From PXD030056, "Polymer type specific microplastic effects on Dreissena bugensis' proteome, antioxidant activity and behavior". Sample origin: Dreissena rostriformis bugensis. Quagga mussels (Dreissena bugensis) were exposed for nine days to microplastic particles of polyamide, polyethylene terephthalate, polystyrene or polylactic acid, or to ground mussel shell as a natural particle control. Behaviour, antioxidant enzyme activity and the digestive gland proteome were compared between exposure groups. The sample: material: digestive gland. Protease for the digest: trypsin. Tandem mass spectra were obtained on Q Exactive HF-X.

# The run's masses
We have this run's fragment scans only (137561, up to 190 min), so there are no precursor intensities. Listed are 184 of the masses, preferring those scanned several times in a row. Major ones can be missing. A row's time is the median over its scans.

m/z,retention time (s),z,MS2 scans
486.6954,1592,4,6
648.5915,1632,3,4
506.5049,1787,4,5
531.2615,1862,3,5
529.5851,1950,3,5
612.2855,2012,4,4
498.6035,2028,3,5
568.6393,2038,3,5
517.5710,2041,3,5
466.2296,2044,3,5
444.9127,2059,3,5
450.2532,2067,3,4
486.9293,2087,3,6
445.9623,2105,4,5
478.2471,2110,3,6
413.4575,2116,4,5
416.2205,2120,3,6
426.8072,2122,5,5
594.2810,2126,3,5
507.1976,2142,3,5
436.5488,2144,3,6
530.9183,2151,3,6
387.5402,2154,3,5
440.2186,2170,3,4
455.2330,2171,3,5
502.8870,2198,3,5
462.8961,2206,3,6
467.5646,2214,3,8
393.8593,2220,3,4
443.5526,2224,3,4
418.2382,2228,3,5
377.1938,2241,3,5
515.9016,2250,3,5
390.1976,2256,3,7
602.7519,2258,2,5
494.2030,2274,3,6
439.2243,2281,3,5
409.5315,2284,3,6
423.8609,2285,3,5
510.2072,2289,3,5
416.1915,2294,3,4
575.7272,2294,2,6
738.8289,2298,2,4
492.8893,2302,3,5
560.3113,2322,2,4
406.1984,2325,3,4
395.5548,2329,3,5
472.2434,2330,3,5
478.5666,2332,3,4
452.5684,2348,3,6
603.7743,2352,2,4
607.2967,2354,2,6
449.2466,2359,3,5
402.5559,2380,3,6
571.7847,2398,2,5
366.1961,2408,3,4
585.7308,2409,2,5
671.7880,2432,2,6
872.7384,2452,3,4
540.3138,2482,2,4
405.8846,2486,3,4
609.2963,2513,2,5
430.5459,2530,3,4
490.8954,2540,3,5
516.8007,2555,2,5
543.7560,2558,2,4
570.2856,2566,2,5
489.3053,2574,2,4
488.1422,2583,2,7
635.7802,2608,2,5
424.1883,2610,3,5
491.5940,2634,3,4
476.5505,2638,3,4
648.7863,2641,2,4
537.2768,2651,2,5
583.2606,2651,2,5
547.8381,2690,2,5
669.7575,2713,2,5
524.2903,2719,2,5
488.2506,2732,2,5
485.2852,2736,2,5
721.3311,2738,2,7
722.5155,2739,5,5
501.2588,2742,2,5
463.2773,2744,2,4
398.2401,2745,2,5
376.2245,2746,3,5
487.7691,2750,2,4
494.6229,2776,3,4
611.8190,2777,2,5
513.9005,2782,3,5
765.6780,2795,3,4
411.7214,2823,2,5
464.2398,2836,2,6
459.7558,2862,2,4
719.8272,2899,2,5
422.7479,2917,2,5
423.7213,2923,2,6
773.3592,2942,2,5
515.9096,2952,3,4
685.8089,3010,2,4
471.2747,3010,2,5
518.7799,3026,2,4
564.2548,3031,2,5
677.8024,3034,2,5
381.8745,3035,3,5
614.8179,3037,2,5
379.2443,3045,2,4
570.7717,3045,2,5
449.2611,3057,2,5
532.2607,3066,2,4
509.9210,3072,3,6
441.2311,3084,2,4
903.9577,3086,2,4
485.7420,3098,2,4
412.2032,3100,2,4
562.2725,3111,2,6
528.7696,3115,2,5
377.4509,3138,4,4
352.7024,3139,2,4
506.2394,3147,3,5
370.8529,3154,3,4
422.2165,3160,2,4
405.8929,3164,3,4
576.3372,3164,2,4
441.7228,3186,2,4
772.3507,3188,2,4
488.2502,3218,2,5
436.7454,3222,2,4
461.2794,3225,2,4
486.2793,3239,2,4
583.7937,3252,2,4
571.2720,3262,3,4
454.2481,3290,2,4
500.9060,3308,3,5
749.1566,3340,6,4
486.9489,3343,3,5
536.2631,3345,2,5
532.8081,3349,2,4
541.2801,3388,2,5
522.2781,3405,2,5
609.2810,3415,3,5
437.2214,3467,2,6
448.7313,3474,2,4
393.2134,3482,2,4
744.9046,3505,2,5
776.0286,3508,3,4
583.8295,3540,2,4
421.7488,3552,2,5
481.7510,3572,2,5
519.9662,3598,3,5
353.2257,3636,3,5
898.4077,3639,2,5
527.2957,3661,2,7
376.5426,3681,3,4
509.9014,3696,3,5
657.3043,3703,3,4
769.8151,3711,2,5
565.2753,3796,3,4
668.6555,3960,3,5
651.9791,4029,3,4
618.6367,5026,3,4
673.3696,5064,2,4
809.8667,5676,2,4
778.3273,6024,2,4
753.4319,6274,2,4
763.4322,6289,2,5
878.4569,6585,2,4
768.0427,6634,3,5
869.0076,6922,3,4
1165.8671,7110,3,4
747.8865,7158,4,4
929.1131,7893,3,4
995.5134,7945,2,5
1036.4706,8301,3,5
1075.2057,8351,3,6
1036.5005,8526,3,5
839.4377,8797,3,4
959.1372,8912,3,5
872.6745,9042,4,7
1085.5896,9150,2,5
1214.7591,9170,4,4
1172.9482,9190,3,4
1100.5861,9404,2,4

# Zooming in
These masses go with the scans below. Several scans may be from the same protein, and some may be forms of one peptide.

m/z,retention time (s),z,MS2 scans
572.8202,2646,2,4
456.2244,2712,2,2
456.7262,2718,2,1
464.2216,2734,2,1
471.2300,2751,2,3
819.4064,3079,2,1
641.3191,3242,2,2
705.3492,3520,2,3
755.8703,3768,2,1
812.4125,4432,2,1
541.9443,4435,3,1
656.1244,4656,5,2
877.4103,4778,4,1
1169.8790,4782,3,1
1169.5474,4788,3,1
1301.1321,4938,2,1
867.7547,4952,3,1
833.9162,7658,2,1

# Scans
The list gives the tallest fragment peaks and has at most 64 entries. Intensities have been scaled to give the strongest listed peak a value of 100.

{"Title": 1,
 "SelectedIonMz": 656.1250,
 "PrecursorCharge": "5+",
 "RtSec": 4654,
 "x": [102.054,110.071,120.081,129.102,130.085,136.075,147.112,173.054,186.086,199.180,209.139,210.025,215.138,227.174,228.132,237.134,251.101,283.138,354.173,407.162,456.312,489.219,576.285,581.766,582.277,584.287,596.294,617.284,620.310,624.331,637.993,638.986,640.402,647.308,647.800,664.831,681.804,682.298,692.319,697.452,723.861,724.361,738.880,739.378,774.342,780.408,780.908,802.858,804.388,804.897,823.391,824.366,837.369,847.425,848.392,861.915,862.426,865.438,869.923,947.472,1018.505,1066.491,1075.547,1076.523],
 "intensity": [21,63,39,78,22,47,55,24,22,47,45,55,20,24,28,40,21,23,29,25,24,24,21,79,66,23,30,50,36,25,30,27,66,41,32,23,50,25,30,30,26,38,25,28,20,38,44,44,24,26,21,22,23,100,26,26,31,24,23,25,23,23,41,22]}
Fragment matches:
- y1, 147.112
- y5, 596.294
- y13^2, 723.861
- y14^2, 780.408
- b4, 407.162
- b8, 862.426
- b9^2, 489.219
- b11^2, 581.766
- b12^2, 617.284
- b13^2, 681.804
- b15^2, 774.342
- b16^2, 802.858
- y1-H2O, 129.102
- y1-NH3, 130.085
- y12-NH3^2, 664.831
- imm E, 102.054
- imm H, 110.071
- imm Y, 136.075
- y13^2 iso1, 724.361
- y14^2 iso1, 780.908
Candidate: HGPDIRADDANAEGQGILTQQAATHIYASQK 90%
From: Uncharacterized protein (DPMN_074710, A0A9D3YKC3, Dreissena polymorpha)

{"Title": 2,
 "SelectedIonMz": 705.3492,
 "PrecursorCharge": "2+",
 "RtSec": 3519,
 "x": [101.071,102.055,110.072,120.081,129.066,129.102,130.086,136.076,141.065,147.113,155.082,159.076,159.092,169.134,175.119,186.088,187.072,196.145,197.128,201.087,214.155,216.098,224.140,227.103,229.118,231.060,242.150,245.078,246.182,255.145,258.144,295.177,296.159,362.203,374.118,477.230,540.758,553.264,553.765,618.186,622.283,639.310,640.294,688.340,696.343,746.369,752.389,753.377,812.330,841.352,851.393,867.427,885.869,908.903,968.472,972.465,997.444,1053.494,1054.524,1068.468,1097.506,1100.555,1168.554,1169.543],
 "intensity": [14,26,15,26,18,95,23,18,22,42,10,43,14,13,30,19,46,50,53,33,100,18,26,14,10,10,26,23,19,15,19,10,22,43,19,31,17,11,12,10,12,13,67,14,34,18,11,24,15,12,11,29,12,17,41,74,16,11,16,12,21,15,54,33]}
Fragment matches:
- y1, 147.113
- y3, 362.203
- y4, 477.230
- y5, 640.294
- y6, 753.377
- y7, 867.427
- y8, 968.472
- y9, 1097.506
- y10, 1168.554
- b2, 242.150
- y1-H2O, 129.102
- y1-NH3, 130.086
- y2-NH3, 258.144
- y5-H2O, 622.283
- b2-H2O, 224.140
- b3-H2O, 295.177
- b3-NH3, 296.159
- b6-H2O, 639.310
- b7-H2O, 752.389
- a1, 101.071
- a2, 214.155
- parent-H2O^2, 696.343
- internal AE, 201.087
- internal TN, 216.098
- imm E, 102.055
- imm Y, 136.076
Candidate: QIAETNIYDSQK 99%
From: Uncharacterized protein (DPMN_074710, A0A9D3YKC3, Dreissena polymorpha)

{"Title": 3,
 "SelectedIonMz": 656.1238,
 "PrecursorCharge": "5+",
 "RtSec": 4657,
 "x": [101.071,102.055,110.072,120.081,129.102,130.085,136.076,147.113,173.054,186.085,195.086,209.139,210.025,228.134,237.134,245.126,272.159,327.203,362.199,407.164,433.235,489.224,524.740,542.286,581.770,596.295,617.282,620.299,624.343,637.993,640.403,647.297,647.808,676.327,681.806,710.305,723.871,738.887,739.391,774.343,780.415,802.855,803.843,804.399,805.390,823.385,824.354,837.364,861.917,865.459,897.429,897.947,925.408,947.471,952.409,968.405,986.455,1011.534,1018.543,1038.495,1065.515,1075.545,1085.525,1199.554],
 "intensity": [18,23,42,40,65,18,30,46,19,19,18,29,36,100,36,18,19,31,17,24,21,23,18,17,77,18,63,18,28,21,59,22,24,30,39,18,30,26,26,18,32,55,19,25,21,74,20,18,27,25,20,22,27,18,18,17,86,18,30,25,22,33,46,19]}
The same precursor as scan 1 and at about the same time. The peaks in common include scan 1's b12^2, b13^2, b15^2, b16^2, y1, y5, y13^2 and y14^2.
Fragment matches:
- y1, 147.113
- y3, 362.199
- y4, 433.235
- y5, 596.295
- y9, 1018.543
- y13^2, 723.871
- y14^2, 780.415
- y16^2, 865.459
- b2, 195.086
- b4, 407.164
- b9^2, 489.224
- b10^2, 524.740
- b11^2, 581.770
- b12^2, 617.282
- b13^2, 681.806
- b14^2, 710.305
- b15^2, 774.343
- b16^2, 802.855
- y1-H2O, 129.102
- y1-NH3, 130.085
- b21-H2O^2, 1085.525
- imm Q, 101.071
- imm E, 102.055
- imm H, 110.072
- imm Y, 136.076
Candidate: HGPDIRADDANAEGQGILTQQAATHIYASQK 99%
From: Uncharacterized protein (DPMN_074710, A0A9D3YKC3, Dreissena polymorpha)

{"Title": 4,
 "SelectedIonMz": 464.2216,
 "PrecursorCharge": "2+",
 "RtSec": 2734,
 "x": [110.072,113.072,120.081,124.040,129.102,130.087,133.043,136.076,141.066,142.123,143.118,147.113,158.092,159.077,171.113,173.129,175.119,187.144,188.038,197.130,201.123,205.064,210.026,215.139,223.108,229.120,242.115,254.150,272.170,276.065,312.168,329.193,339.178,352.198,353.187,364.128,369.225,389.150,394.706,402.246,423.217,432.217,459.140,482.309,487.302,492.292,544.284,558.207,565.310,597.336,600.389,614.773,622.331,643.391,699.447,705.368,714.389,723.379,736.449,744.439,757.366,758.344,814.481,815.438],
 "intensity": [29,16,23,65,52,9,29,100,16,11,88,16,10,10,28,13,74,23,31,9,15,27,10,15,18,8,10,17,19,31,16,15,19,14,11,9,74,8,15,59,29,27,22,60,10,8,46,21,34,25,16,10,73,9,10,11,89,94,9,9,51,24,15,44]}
Fragment matches:
- y1, 175.119
- y4, 402.246
- y5, 565.310
- y6, 622.331
- y7, 723.379
- b2, 205.064
- y1-NH3, 158.092
- y7-H2O, 705.368
- y7-H2O^2, 353.187
- b2-CH4SO, 141.066
- b3-CH4SO, 242.115
- imm Y, 136.076
Candidate: GM[Oxidation]TGYGAVR 99%
From: Uncharacterized protein (DPMN_074710, A0A9D3YKC3, Dreissena polymorpha)

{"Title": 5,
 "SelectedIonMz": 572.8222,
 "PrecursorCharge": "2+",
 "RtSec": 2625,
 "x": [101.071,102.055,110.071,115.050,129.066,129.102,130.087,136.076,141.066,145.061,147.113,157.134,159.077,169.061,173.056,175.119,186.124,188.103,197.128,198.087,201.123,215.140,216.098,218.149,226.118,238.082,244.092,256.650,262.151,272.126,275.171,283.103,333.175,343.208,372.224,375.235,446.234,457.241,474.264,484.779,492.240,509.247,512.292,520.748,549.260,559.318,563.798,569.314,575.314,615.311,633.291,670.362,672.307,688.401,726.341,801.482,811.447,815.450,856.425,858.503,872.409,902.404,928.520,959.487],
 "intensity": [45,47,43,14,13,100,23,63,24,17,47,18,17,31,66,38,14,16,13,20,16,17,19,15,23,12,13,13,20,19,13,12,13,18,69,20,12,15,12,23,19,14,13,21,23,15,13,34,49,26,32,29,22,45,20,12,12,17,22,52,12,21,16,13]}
Fragment matches:
- y1, 147.113
- y2, 218.149
- y4, 474.264
- y5, 575.314
- y6, 688.401
- y7, 801.482
- y8, 858.503
- b2, 159.077
- b5, 457.241
- y1-H2O, 129.102
- y1-NH3, 130.087
- y2-NH3, 201.123
- y9-H2O^2, 484.779
- b2-H2O, 141.066
- imm Q, 101.071
Candidate: ASQGLLTQQAK 99%
From: Uncharacterized protein (DPMN_074710, A0A9D3YKC3, Dreissena polymorpha)

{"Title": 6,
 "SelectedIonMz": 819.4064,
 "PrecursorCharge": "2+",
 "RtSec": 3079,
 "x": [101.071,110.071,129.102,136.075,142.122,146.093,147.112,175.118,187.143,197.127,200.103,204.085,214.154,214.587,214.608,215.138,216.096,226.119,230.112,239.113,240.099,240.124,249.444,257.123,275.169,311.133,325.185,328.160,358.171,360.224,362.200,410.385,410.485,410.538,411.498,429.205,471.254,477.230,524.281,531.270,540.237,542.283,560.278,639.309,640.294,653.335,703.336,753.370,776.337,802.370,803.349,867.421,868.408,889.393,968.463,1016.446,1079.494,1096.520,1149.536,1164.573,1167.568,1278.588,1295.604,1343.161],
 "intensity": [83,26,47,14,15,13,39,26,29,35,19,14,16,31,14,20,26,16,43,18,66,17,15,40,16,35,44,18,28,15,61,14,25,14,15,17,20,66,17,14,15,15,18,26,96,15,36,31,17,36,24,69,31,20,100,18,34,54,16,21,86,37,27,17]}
Fragment matches:
- y1, 147.112
- y2, 275.169
- y3, 362.200
- y4, 477.230
- y5, 640.294
- y6, 753.370
- y7, 867.421
- y8, 968.463
- y9, 1096.520
- y10, 1167.568
- y11, 1295.604
- b2, 215.138
- b4, 471.254
- b5, 542.283
- y1-H2O, 129.102
- y9-NH3, 1079.494
- y10-H2O, 1149.536
- y11-NH3, 1278.588
- y11-H2O^2, 639.309
- y12-H2O^2, 703.336
- b2-H2O, 197.127
- b3-H2O, 325.185
- b5-H2O, 524.281
- b6-NH3, 653.335
- b8-NH3, 868.408
- a2, 187.143
- internal QA, 200.103
- internal TN, 216.096
- internal TQ, 230.112
- internal QQ, 257.123
- internal QQA, 328.160
- internal TQQ, 358.171
- internal TQQA, 429.205
- imm Q, 101.071
- imm Y, 136.075
Candidate: LTQQAQTNIYDSQK 99%
From: Uncharacterized protein (DPMN_074710, A0A9D3YKC3, Dreissena polymorpha)

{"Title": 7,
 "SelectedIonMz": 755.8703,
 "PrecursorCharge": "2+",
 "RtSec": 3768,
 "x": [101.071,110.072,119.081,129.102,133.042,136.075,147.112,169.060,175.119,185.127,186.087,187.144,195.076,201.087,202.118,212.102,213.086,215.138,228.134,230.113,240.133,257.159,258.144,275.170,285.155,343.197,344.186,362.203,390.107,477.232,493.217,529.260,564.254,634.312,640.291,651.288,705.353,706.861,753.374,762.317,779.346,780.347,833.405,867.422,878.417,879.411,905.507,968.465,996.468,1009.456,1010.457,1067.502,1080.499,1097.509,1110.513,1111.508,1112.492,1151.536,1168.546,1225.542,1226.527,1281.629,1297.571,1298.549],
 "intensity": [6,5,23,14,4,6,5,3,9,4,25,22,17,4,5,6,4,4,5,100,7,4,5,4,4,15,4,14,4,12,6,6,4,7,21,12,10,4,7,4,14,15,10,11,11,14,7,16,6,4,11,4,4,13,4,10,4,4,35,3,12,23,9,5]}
Against scan 2, this peptide measures about 101.04 Da heavier. Recurring here: scan 2's y3, y4, y5, y6, y7, y8, y9 and y10. Moved by the same mass: scan 2's b2 to 343.197 (b3 here).
Fragment matches:
- y1, 147.112
- y2, 275.170
- y3, 362.203
- y4, 477.232
- y5, 640.291
- y6, 753.374
- y7, 867.422
- y8, 968.465
- y9, 1097.509
- y10, 1168.546
- y11, 1281.629
- y12^2, 705.353
- b2, 230.113
- b3, 343.197
- y1-H2O, 129.102
- y2-H2O, 257.159
- y2-NH3, 258.144
- b2-H2O, 212.102
- b2-NH3, 213.086
- a2, 202.118
- internal IA, 185.127
- internal AE, 201.087
- internal NI, 228.134
- imm Q, 101.071
- imm Y, 136.075
Candidate: TQIAETNIYDSQK 99%
From: Uncharacterized protein (DPMN_074710, A0A9D3YKC3, Dreissena polymorpha)

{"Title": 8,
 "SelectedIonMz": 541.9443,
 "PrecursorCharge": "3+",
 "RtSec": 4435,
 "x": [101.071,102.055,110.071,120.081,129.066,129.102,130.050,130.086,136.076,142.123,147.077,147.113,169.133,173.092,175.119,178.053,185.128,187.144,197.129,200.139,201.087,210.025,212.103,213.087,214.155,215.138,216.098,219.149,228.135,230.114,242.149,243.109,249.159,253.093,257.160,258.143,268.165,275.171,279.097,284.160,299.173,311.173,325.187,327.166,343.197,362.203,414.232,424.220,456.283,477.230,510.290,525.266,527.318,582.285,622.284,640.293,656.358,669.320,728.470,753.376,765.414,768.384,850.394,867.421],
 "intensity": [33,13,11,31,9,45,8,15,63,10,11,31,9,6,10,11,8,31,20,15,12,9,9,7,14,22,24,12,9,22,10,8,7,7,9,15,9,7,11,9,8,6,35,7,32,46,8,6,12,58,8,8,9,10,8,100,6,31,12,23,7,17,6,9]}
Against scan 7, this peptide measures about 113.09 Da heavier. Recurring here: scan 7's y1, y2, y3, y4, y5, y6 and y7. Shifted by that mass: that scan's b2 to 343.197 (b3 here), b3 to 456.283 (b4 here).
Fragment matches:
- y1, 147.113
- y2, 275.171
- y3, 362.203
- y4, 477.230
- y5, 640.293
- y6, 753.376
- y7, 867.421
- b2, 215.138
- b3, 343.197
- b4, 456.283
- b5, 527.318
- b6, 656.358
- y1-H2O, 129.102
- y1-NH3, 130.086
- y2-H2O, 257.160
- y2-NH3, 258.143
- y3-NH3^2, 173.092
- y4-H2O^2, 230.114
- y5-H2O, 622.284
- y7-NH3, 850.394
- b2-H2O, 197.129
- b3-H2O, 325.187
- b5-NH3, 510.290
- a2, 187.144
- internal IA, 185.128
- internal NI-CO, 200.139
- internal AE, 201.087
- internal QI-CO, 214.155
- internal TN, 216.098
- internal NI, 228.135
- internal QI, 242.149
- internal YD, 279.097
- internal TQIA, 414.232
- imm Q, 101.071
- imm E, 102.055
- imm Y, 136.076
Candidate: LTQIAETNIYDSQK 99%
From: Uncharacterized protein (DPMN_074710, A0A9D3YKC3, Dreissena polymorpha)

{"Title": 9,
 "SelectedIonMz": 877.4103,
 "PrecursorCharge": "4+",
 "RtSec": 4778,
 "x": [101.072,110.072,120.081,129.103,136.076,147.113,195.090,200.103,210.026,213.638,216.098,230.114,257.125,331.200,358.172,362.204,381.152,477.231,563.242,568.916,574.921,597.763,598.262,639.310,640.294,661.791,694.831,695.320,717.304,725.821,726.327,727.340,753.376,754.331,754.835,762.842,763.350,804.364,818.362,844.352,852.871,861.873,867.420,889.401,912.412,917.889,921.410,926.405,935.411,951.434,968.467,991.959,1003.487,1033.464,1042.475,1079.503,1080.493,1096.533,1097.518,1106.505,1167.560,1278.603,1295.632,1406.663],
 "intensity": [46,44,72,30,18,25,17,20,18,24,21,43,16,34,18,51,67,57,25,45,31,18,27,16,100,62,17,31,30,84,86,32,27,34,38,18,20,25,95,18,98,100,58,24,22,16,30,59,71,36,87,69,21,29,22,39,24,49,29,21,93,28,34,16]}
Fragment matches:
- y1, 147.113
- y3, 362.204
- y4, 477.231
- y5, 640.294
- y6, 753.376
- y7, 867.420
- y8, 968.467
- y9, 1096.533
- y10, 1167.560
- y11, 1295.632
- y22^2, 1278.603
- b2, 195.090
- b4, 381.152
- b9, 951.434
- b11^2, 598.262
- b16^2, 861.873
- b16^3, 574.921
- b17^2, 935.411
- b18^2, 991.959
- b19^2, 1042.475
- b19^3, 695.320
- b20^2, 1106.505
- b22^3, 804.364
- y1-H2O, 129.103
- y4-H2O^2, 230.114
- y9-NH3, 1079.503
- y11-H2O^2, 639.310
- y12-NH3, 1406.663
- b16-H2O^2, 852.871
- b17-H2O^2, 926.405
- b19-H2O^2, 1033.464
- b20-H2O^2, 1097.518
- internal QA, 200.103
- internal TN, 216.098
- internal QQ, 257.125
- internal TQQ, 358.172
- imm Q, 101.072
- imm H, 110.072
- imm F, 120.081
- imm Y, 136.076
Candidate: HGADIRADDEN[Deamidated]KDGQVFLTQQAQTNIYDSQK 50%; or HGADIRADDENKDGQ[Deamidated]VFLTQQAQTNIYDSQK 45%
The site of the modification is ambiguous.
From: Uncharacterized protein (DPMN_074710, A0A9D3YKC3, Dreissena polymorpha)

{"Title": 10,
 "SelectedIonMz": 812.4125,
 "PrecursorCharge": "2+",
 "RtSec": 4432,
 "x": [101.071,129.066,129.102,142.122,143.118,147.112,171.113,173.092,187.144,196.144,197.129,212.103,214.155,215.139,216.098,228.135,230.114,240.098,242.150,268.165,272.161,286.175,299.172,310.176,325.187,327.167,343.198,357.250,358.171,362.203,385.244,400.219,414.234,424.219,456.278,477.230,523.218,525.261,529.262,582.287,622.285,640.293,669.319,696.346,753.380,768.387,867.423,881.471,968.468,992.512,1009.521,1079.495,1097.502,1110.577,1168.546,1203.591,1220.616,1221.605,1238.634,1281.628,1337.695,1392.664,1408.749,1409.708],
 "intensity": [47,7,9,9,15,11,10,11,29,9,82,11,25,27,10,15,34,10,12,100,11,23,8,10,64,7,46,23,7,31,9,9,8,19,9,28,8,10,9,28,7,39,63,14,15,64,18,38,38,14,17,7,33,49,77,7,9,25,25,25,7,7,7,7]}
The same neutral mass as scan 8, in a different charge state and at about the same time. Shared peaks include scan 8's b3, b4, y1, y3, y4, y5, y6 and y7.
Fragment matches:
- y1, 147.112
- y3, 362.203
- y4, 477.230
- y5, 640.293
- y6, 753.380
- y7, 867.423
- y8, 968.468
- y9, 1097.502
- y10, 1168.546
- y11, 1281.628
- y12, 1409.708
- b2, 215.139
- b3, 343.198
- b4, 456.278
- y1-H2O, 129.102
- y5-H2O, 622.285
- y9-H2O, 1079.495
- y12-NH3, 1392.664
- y12-H2O^2, 696.346
- b2-H2O, 197.129
- b3-H2O, 325.187
- a2, 187.144
- internal TQ-H2O, 212.103
- internal QI-CO, 214.155
- internal TN, 216.098
- internal NI, 228.135
- internal TQ, 230.114
- internal QI, 242.150
- internal TQIA, 414.234
- imm Q, 101.071
Candidate: LTQIAETNIYDSQK 99%
From: Uncharacterized protein (DPMN_074710, A0A9D3YKC3, Dreissena polymorpha)

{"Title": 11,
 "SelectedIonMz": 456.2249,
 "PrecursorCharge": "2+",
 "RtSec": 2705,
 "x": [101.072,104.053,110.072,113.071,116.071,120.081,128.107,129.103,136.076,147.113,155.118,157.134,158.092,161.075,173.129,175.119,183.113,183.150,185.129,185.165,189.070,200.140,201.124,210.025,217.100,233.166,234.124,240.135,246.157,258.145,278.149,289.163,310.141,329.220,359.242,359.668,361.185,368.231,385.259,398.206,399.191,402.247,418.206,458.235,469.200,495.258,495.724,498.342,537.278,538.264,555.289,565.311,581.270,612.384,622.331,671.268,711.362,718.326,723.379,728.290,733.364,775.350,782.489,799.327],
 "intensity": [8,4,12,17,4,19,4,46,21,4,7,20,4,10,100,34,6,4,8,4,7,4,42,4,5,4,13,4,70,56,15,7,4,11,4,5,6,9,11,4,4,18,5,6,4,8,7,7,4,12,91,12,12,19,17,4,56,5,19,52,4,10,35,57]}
Relative to scan 4, this peptide measures about 15.99 Da lighter. The peaks in common include scan 4's y1, y4, y5, y6 and y7. Shifted by that mass: scan 4's b2 to 189.070.
Fragment matches:
- y1, 175.119
- y4, 402.247
- y5, 565.311
- y6, 622.331
- y7, 723.379
- b2, 189.070
- y1-NH3, 158.092
- a2, 161.075
- imm M, 104.053
- imm Y, 136.076
Candidate: GMTGYGAVR 90%
From: Uncharacterized protein (DPMN_074710, A0A9D3YKC3, Dreissena polymorpha)

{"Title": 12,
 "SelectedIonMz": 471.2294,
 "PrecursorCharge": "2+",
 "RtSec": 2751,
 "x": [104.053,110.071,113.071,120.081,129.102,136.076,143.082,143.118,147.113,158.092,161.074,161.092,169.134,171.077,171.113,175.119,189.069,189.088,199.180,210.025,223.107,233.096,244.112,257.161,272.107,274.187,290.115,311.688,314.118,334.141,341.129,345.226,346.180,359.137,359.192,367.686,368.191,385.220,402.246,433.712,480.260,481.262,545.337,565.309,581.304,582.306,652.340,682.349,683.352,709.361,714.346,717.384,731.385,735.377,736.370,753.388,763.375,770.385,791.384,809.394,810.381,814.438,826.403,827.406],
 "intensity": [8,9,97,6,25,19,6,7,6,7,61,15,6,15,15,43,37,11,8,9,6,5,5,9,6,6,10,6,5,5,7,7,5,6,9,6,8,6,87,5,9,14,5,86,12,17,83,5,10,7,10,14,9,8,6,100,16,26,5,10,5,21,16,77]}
Fragment matches:
- y1, 175.119
- y2, 274.187
- y3, 345.226
- y4, 402.246
- y5, 565.309
- y6, 652.340
- y7, 753.388
- b2, 189.069
- b3, 290.115
- y1-NH3, 158.092
- y2-NH3, 257.161
- y4-NH3, 385.220
- y7-H2O, 735.377
- y7-H2O^2, 368.191
- y8-H2O^2, 433.712
- b3-H2O, 272.107
- b4-H2O, 359.137
- a2, 161.074
- internal AV-CO, 143.118
- internal TS-CO, 161.092
- internal TS-H2O, 171.077
- internal AV, 171.113
- internal TS, 189.088
- internal MT, 233.096
- imm M, 104.053
- imm Y, 136.076
Candidate: GMTSYGAVR 99%
From: Uncharacterized protein (DPMN_074710, A0A9D3YKC3, Dreissena polymorpha)

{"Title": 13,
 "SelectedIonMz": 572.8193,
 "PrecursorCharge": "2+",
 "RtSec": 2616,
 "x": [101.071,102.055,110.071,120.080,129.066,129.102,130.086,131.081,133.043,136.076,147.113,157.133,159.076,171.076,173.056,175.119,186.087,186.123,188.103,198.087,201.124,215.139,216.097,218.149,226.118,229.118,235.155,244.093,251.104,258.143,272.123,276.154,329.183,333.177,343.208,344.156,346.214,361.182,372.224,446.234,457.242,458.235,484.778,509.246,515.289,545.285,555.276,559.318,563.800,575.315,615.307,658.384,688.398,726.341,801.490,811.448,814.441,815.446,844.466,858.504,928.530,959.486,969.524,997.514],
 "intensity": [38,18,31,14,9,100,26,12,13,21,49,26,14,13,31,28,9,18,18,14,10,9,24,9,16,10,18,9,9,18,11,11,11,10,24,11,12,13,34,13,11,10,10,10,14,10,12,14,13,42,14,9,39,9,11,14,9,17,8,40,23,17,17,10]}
The same precursor as scan 5 and at about the same time. Shared peaks include scan 5's b2, b5, y1, y2, y5, y6 and y8.
Fragment matches:
- y1, 147.113
- y2, 218.149
- y5, 575.315
- y6, 688.398
- y8, 858.504
- b2, 159.076
- b4, 344.156
- b5, 457.242
- y1-H2O, 129.102
- y1-NH3, 130.086
- y2-NH3, 201.124
- y3-NH3, 329.183
- y9-H2O^2, 484.778
- a2, 131.081
- imm Q, 101.071
Candidate: ASQGLLTQQAK 99%
From: Uncharacterized protein (DPMN_074710, A0A9D3YKC3, Dreissena polymorpha)
Probably co-isolated: GKDWVINGQK, 2+, precursor 572.81. Ions: b2 186.123, y4 446.234, y5 559.318, y6 658.384, y7 844.466

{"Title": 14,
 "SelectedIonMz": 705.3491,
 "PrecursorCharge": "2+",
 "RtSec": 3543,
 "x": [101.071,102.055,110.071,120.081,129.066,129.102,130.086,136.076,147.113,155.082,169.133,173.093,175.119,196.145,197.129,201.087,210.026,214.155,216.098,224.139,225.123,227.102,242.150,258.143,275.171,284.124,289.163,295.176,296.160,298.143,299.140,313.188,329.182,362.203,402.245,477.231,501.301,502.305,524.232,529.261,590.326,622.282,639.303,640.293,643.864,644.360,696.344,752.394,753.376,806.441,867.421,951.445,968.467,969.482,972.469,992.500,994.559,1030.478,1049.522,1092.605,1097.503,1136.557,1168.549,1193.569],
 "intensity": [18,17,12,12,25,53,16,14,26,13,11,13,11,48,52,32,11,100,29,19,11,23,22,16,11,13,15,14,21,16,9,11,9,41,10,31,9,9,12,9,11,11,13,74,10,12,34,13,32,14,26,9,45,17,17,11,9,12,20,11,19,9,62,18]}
Same precursor as scan 2 and at about the same time. Recurring here: that scan's y3, y4, y5, y6, y7, y8, y9 and y10.
Fragment matches:
- y1, 147.113
- y2, 275.171
- y3, 362.203
- y4, 477.231
- y5, 640.293
- y6, 753.376
- y7, 867.421
- y8, 968.467
- y9, 1097.503
- y10, 1168.549
- b2, 242.150
- b3, 313.188
- y1-H2O, 129.102
- y1-NH3, 130.086
- y2-NH3, 258.143
- y5-H2O, 622.282
- y8-NH3, 951.445
- b2-H2O, 224.139
- b2-NH3, 225.123
- b3-H2O, 295.176
- b3-NH3, 296.160
- b6-H2O, 639.303
- b7-H2O, 752.394
- b9-H2O, 1030.478
- a1, 101.071
- a2, 214.155
- parent-H2O^2, 696.344
- internal AE-CO, 173.093
- internal AE, 201.087
- internal TN, 216.098
- internal TNI, 329.182
- imm E, 102.055
- imm Y, 136.076
Candidate: QIAETNIYDSQK 99%
From: Uncharacterized protein (DPMN_074710, A0A9D3YKC3, Dreissena polymorpha)

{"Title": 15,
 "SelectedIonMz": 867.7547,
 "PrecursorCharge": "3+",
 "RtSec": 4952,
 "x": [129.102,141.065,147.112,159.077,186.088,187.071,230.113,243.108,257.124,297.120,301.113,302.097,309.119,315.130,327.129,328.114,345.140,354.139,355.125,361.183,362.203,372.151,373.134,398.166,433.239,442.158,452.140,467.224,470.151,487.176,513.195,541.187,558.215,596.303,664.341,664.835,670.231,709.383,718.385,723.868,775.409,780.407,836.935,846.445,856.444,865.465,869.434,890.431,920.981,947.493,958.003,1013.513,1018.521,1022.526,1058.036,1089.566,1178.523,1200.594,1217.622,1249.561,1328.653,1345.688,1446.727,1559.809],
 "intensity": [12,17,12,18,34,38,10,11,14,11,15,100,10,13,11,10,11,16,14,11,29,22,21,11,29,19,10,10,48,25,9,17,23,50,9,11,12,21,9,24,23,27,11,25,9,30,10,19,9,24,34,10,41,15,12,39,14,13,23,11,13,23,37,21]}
Against scan 3, the neutral mass is about 675.34 Da lighter. Recurring here: scan 3's y1, y3, y4, y5, y9, y13^2, y14^2 and y16^2.
Fragment matches:
- y1, 147.112
- y3, 362.203
- y4, 433.239
- y5, 596.303
- y6, 709.383
- y7, 846.445
- y8, 947.493
- y9, 1018.521
- y10, 1089.566
- y11, 1217.622
- y12, 1345.688
- y13, 1446.727
- y13^2, 723.868
- y14, 1559.809
- y14^2, 780.407
- y16^2, 865.465
- y18^2, 958.003
- y19^2, 1022.526
- y20^2, 1058.036
- b2, 187.071
- b3, 302.097
- b4, 373.134
- b5, 487.176
- b6, 558.215
- y1-H2O, 129.102
- y11-NH3, 1200.594
- y12-NH3, 1328.653
- y12-H2O^2, 664.341
- y12-NH3^2, 664.835
- y17-NH3^2, 920.981
- y19-H2O^2, 1013.513
- b4-H2O, 355.125
- b5-NH3, 470.151
- b6-NH3, 541.187
- b7-NH3, 670.231
- a2, 159.077
- a4, 345.140
- internal AN, 186.088
- internal TQ, 230.113
- internal GQG, 243.108
- internal QQ, 257.124
- internal NAE-H2O, 297.120
- internal DAN, 301.113
- internal NAE, 315.130
- internal DANA, 372.151
Candidate: ADDANAEGQGILTQQAATHIYASQK 99%
From: Uncharacterized protein (DPMN_074710, A0A9D3YKC3, Dreissena polymorpha)

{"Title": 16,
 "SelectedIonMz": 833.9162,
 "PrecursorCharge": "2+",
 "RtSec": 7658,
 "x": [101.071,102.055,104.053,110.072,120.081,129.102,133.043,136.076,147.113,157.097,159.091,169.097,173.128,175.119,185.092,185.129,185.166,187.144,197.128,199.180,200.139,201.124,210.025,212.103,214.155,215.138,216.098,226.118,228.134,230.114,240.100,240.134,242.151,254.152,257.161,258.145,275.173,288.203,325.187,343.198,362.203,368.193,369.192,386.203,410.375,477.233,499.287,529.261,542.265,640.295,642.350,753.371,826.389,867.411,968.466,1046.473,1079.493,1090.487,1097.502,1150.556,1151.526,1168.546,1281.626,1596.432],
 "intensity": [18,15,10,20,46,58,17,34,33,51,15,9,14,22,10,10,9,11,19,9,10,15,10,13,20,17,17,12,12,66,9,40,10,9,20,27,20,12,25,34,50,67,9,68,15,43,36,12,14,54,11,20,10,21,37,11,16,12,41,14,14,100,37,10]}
Relative to scan 8, the neutral mass is about 43.01 Da heavier. Shared peaks include that scan's y1, y2, y3, y4, y5, y6 and y7. Shifted by that mass: that scan's b2 to 258.145, b3 to 386.203, b4 to 499.287.
Fragment matches:
- y1, 147.113
- y2, 275.173
- y3, 362.203
- y4, 477.233
- y5, 640.295
- y6, 753.371
- y7, 867.411
- y8, 968.466
- y9, 1097.502
- y10, 1168.546
- y11, 1281.626
- b1, 157.097
- b2, 258.145
- b3, 386.203
- b4, 499.287
- y2-H2O, 257.161
- y9-H2O, 1079.493
- y10-NH3, 1151.526
- b2-H2O, 240.134
- b3-H2O, 368.193
- a1, 129.102
- internal IA, 185.129
- internal NI-CO, 200.139
- internal TQ-H2O, 212.103
- internal QI-CO, 214.155
- internal TN, 216.098
- internal NI, 228.134
- internal TQ, 230.114
- internal QI, 242.151
- internal TQI-H2O, 325.187
- internal TQI, 343.198
- imm Q, 101.071
- imm E, 102.055
- imm Y, 136.076
Candidate: [Carbamyl]-LTQIAETNIYDSQK 90%
From: Uncharacterized protein (DPMN_074710, A0A9D3YKC3, Dreissena polymorpha)

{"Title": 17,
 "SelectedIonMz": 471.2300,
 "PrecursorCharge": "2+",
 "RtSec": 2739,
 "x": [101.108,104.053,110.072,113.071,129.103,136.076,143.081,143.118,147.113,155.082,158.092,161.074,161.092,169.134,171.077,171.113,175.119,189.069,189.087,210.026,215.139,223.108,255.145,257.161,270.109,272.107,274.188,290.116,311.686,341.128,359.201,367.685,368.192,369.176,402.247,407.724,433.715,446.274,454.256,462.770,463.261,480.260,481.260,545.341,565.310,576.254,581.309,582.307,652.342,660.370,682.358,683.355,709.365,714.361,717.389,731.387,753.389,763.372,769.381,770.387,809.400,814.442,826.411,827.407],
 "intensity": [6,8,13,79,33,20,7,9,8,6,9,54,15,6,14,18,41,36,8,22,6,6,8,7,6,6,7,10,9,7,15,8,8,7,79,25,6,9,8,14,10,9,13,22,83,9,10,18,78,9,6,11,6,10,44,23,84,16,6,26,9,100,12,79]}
The same precursor as scan 12 and at about the same time. Shared peaks include scan 12's b2, b3, y1, y2, y4, y5, y6 and y7.
Fragment matches:
- y1, 175.119
- y2, 274.188
- y4, 402.247
- y5, 565.310
- y6, 652.342
- y7, 753.389
- b2, 189.069
- b3, 290.116
- y1-NH3, 158.092
- y2-NH3, 257.161
- y7-H2O^2, 368.192
- y8-H2O^2, 433.715
- b3-H2O, 272.107
- a2, 161.074
- imm M, 104.053
- imm Y, 136.076
Candidate: GMTSYGAVR 99%
From: Uncharacterized protein (DPMN_074710, A0A9D3YKC3, Dreissena polymorpha)

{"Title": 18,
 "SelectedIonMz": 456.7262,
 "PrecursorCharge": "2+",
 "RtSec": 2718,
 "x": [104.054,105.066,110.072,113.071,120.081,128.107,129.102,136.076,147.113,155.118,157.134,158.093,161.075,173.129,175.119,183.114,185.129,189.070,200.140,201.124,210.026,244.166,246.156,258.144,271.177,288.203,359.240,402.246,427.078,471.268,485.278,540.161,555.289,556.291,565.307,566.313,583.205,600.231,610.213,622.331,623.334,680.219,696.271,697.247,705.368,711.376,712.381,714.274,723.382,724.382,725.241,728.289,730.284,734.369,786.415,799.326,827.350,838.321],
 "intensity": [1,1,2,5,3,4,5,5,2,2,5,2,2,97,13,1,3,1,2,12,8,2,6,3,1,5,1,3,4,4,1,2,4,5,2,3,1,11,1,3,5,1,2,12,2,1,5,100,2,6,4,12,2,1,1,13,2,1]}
Fragment matches:
- y1, 175.119
- y4, 402.246
- y5, 565.307
- y6, 622.331
- y7, 723.382
- b2, 189.070
- y1-NH3, 158.093
- y7-H2O, 705.368
- a2, 161.075
- imm M, 104.054
- imm Y, 136.076
- y5 iso1, 566.313
- y6 iso1, 623.334
- y7 iso1, 724.382
Candidate: GMTGYGAVR selected as M+1 85%
From: Uncharacterized protein (DPMN_074710, A0A9D3YKC3, Dreissena polymorpha)

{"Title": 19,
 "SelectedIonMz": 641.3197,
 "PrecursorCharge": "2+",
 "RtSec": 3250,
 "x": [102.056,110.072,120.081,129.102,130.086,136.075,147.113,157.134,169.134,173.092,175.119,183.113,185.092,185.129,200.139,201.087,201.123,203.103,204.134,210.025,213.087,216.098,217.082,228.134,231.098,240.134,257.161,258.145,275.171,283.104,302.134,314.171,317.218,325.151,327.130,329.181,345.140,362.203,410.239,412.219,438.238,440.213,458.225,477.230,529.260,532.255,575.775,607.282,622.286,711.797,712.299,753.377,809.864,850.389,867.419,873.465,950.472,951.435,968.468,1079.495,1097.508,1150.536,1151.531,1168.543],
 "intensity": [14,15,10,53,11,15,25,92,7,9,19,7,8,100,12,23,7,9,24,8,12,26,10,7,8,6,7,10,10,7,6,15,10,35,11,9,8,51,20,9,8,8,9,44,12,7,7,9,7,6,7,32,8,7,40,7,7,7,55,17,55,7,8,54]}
Relative to scan 14, the neutral mass is about 128.06 Da lighter. Recurring here: scan 14's y2, y3, y4, y6, y7, y8, y9 and y10. Moved by the same mass: that scan's b3 to 185.129 (b2 here).
Fragment matches:
- y1, 147.113
- y2, 275.171
- y3, 362.203
- y4, 477.230
- y6, 753.377
- y7, 867.419
- y8, 968.468
- y9, 1097.508
- y10, 1168.543
- b2, 185.129
- b3, 314.171
- b5, 529.260
- y1-H2O, 129.102
- y1-NH3, 130.086
- y2-H2O, 257.161
- y2-NH3, 258.145
- y5-H2O, 622.286
- y7-NH3, 850.389
- y8-NH3, 951.435
- y9-H2O, 1079.495
- y10-H2O, 1150.536
- y10-NH3, 1151.531
- y10-H2O^2, 575.775
- a2, 157.134
- internal AE-CO, 173.092
- internal NI-CO, 200.139
- internal AE, 201.087
- internal ET-CO, 203.103
- internal ET-H2O, 213.087
- internal TN, 216.098
- internal NI, 228.134
- internal ET, 231.098
- internal AET, 302.134
- internal ETN-H2O, 327.130
- internal TNI, 329.181
- internal ETN, 345.140
- internal ETNI, 458.225
- imm E, 102.056
- imm Y, 136.075
Candidate: IAETNIYDSQK 99%
From: Uncharacterized protein (DPMN_074710, A0A9D3YKC3, Dreissena polymorpha)

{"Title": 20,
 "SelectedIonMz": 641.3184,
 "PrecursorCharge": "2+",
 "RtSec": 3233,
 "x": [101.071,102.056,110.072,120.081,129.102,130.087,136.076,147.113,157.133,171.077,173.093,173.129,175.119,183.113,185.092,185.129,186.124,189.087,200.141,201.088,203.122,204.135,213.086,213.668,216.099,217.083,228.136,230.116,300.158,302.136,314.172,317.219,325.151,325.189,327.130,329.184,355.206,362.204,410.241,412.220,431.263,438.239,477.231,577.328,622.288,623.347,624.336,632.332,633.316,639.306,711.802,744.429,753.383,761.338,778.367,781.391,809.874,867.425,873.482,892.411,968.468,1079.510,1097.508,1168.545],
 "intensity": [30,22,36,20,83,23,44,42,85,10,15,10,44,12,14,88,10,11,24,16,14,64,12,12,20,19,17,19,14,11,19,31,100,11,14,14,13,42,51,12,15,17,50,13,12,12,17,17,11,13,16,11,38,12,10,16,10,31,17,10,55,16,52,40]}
The same precursor as scan 19 and at about the same time. Recurring here: scan 19's y1, y3, y4, y6, y7, y8, y9 and y10.
Fragment matches:
- y1, 147.113
- y3, 362.204
- y4, 477.231
- y6, 753.383
- y7, 867.425
- y8, 968.468
- y9, 1097.508
- y10, 1168.545
- b2, 185.129
- b3, 314.172
- y1-H2O, 129.102
- y1-NH3, 130.087
- y5-H2O, 622.288
- y9-H2O, 1079.510
- b6-H2O, 624.336
- a2, 157.133
- internal AET, 302.136
- internal TNI, 329.184
- imm Q, 101.071
- imm E, 102.056
- imm Y, 136.076
Candidate: IAETNIYDSQK 99%
From: Uncharacterized protein (DPMN_074710, A0A9D3YKC3, Dreissena polymorpha)

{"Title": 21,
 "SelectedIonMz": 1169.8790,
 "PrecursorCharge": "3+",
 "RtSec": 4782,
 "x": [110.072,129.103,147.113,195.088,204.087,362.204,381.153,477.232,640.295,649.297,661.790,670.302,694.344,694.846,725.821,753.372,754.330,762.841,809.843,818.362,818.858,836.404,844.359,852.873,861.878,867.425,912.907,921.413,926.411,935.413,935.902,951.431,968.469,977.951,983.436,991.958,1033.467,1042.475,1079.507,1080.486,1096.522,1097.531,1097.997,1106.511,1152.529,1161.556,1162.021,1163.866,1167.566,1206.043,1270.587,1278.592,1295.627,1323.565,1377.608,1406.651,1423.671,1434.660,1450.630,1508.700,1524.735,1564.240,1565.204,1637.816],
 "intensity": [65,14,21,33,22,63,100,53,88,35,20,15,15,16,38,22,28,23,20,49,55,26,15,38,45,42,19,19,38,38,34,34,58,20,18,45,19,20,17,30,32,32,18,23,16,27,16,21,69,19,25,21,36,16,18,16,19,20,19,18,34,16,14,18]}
Fragment matches:
- y1, 147.113
- y3, 362.204
- y4, 477.232
- y5, 640.295
- y6, 753.372
- y7, 867.425
- y8, 968.469
- y9, 1096.522
- y10, 1167.566
- y11, 1295.627
- y12, 1423.671
- y13, 1524.735
- y14, 1637.816
- b2, 195.088
- b4, 381.153
- b8, 836.404
- b9, 951.431
- b10, 1080.486
- b16^2, 861.878
- b17^2, 935.413
- b18^2, 991.958
- b19^2, 1042.475
- b20^2, 1106.511
- y1-H2O, 129.103
- y9-NH3, 1079.507
- y12-NH3, 1406.651
- b16-H2O^2, 852.873
- b17-H2O^2, 926.411
- b18-NH3^2, 983.436
- b19-H2O^2, 1033.467
- b20-H2O^2, 1097.531
- b20-NH3^2, 1097.997
- b21-H2O^2, 1161.556
- b21-NH3^2, 1162.021
- b28-H2O^2, 1564.240
- parent-NH3^3, 1163.866
- imm H, 110.072
Candidate: HGADIRADDEN[Deamidated]KDGQVFLTQQAQTNIYDSQK selected as M+1 60%; or HGADIRADDENKDGQ[Deamidated]VFLTQQAQTNIYDSQK selected as M+1 30%
From: Uncharacterized protein (DPMN_074710, A0A9D3YKC3, Dreissena polymorpha)

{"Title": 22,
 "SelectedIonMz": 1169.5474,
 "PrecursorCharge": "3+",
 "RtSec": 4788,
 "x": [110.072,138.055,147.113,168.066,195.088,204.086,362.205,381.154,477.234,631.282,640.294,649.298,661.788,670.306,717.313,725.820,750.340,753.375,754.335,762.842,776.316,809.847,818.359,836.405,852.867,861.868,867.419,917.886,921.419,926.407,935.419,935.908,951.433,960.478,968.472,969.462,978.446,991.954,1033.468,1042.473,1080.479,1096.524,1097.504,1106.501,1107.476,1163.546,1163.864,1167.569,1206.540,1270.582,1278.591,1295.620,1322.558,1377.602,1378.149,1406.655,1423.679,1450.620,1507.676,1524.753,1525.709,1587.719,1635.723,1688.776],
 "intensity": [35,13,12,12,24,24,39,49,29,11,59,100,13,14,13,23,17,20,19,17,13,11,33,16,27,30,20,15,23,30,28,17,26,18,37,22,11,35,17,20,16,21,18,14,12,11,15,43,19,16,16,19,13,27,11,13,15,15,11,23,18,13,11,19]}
Relative to scan 6, the neutral mass is about 1868.82 Da heavier. Recurring here: that scan's y4, y5, y6, y7, y8, y9, y10 and y11.
Fragment matches:
- y1, 147.113
- y3, 362.205
- y4, 477.234
- y5, 640.294
- y6, 753.375
- y7, 867.419
- y8, 968.472
- y9, 1096.524
- y10, 1167.569
- y11, 1295.620
- y12, 1423.679
- y13, 1524.753
- y22^2, 1278.591
- b2, 195.088
- b4, 381.154
- b8, 836.405
- b9, 951.433
- b10, 1080.479
- b17^2, 935.419
- b18^2, 991.954
- b19^2, 1042.473
- b20^2, 1106.501
- y12-NH3, 1406.655
- y13-NH3, 1507.676
- b16-H2O^2, 852.867
- b17-H2O^2, 926.407
- b19-H2O^2, 1033.468
- b20-H2O^2, 1097.504
- parent-H2O^3, 1163.546
- parent-NH3^3, 1163.864
- imm H, 110.072
Candidate: HGADIRADDEN[Deamidated]KDGQVFLTQQAQTNIYDSQK 55%; or HGADIRADDENKDGQ[Deamidated]VFLTQQAQTNIYDSQK 40%
The site of the modification is ambiguous.
From: Uncharacterized protein (DPMN_074710, A0A9D3YKC3, Dreissena polymorpha)

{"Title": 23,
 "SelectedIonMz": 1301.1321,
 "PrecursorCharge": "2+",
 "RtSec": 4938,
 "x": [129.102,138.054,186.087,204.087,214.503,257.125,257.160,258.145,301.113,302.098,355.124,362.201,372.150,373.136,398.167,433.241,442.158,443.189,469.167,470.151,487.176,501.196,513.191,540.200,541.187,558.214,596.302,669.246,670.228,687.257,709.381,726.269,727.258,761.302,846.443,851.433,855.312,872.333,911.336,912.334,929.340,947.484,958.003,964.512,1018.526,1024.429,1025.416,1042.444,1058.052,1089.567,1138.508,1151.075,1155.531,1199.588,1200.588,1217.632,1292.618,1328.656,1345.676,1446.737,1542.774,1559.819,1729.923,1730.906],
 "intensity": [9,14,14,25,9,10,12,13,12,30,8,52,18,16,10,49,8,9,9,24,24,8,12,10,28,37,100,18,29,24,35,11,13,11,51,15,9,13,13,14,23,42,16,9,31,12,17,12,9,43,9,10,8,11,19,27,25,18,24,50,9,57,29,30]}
The same neutral mass as scan 15, in a different charge state and at about the same time. Shared peaks include scan 15's y9, y10, y11, y12, y13, y14, y18^2 and y20^2.
Fragment matches:
- y3, 362.201
- y4, 433.241
- y5, 596.302
- y6, 709.381
- y7, 846.443
- y8, 947.484
- y9, 1018.526
- y10, 1089.567
- y11, 1217.632
- y12, 1345.676
- y13, 1446.737
- y14, 1559.819
- y16, 1729.923
- y18^2, 958.003
- y20^2, 1058.052
- b3, 302.098
- b4, 373.136
- b5, 487.176
- b6, 558.214
- b7, 687.257
- b9, 872.333
- b11, 1042.444
- b12, 1155.531
- y1-H2O, 129.102
- y2-H2O, 257.160
- y2-NH3, 258.145
- y11-NH3, 1200.588
- y12-NH3, 1328.656
- y14-NH3, 1542.774
- y23-NH3^2, 1199.588
- b4-H2O, 355.124
- b5-H2O, 469.167
- b5-NH3, 470.151
- b6-H2O, 540.200
- b6-NH3, 541.187
- b7-H2O, 669.246
- b7-NH3, 670.228
- b8-H2O, 726.269
- b8-NH3, 727.258
- b9-NH3, 855.312
- b10-H2O, 911.336
- b10-NH3, 912.334
- b11-H2O, 1024.429
- b11-NH3, 1025.416
- b12-NH3, 1138.508
- parent-NH3^2, 1292.618
- internal AN, 186.087
- internal QQ, 257.125
- internal DAN, 301.113
- internal DANA, 372.150
Candidate: ADDANAEGQGILTQQAATHIYASQK 99%
From: Uncharacterized protein (DPMN_074710, A0A9D3YKC3, Dreissena polymorpha)

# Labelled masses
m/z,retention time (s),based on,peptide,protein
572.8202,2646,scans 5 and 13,ASQGLLTQQAK,Uncharacterized protein (A0A9D3YKC3)
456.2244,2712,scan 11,GMTGYGAVR,Uncharacterized protein (A0A9D3YKC3)
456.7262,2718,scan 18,GMTGYGAVR selected as M+1,Uncharacterized protein (A0A9D3YKC3)
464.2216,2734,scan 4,GM[Oxidation]TGYGAVR,Uncharacterized protein (A0A9D3YKC3)
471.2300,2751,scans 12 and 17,GMTSYGAVR,Uncharacterized protein (A0A9D3YKC3)
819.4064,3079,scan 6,LTQQAQTNIYDSQK,Uncharacterized protein (A0A9D3YKC3)
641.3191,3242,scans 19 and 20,IAETNIYDSQK,Uncharacterized protein (A0A9D3YKC3)
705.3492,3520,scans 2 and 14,QIAETNIYDSQK,Uncharacterized protein (A0A9D3YKC3)
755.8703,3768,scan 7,TQIAETNIYDSQK,Uncharacterized protein (A0A9D3YKC3)
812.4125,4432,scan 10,LTQIAETNIYDSQK,Uncharacterized protein (A0A9D3YKC3)
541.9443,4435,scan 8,LTQIAETNIYDSQK,Uncharacterized protein (A0A9D3YKC3)
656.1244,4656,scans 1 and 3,HGPDIRADDANAEGQGILTQQAATHIYASQK,Uncharacterized protein (A0A9D3YKC3)
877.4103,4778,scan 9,HGADIRADDEN[Deamidated]KDGQVFLTQQAQTNIYDSQK (site uncertain),Uncharacterized protein (A0A9D3YKC3)
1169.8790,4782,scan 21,HGADIRADDEN[Deamidated]KDGQVFLTQQAQTNIYDSQK selected as M+1 (uncertain),Uncharacterized protein (A0A9D3YKC3)
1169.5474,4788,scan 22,HGADIRADDEN[Deamidated]KDGQVFLTQQAQTNIYDSQK (site uncertain),Uncharacterized protein (A0A9D3YKC3)
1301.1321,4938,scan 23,ADDANAEGQGILTQQAATHIYASQK,Uncharacterized protein (A0A9D3YKC3)
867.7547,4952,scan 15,ADDANAEGQGILTQQAATHIYASQK,Uncharacterized protein (A0A9D3YKC3)
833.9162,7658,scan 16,[Carbamyl]-LTQIAETNIYDSQK,Uncharacterized protein (A0A9D3YKC3)

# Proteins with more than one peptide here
- Scans 1, 2, 3, 4, 5, 6, 7, 8, 9, 10, 11, 12, 13, 14, 15, 16, 17, 18, 19, 20, 21, 22 and 23: 11 peptides of Uncharacterized protein (DPMN_074710, A0A9D3YKC3, Dreissena polymorpha). These scans cover residues 22-32, 41-49, 90-120 and 147-200 of its 253 residues.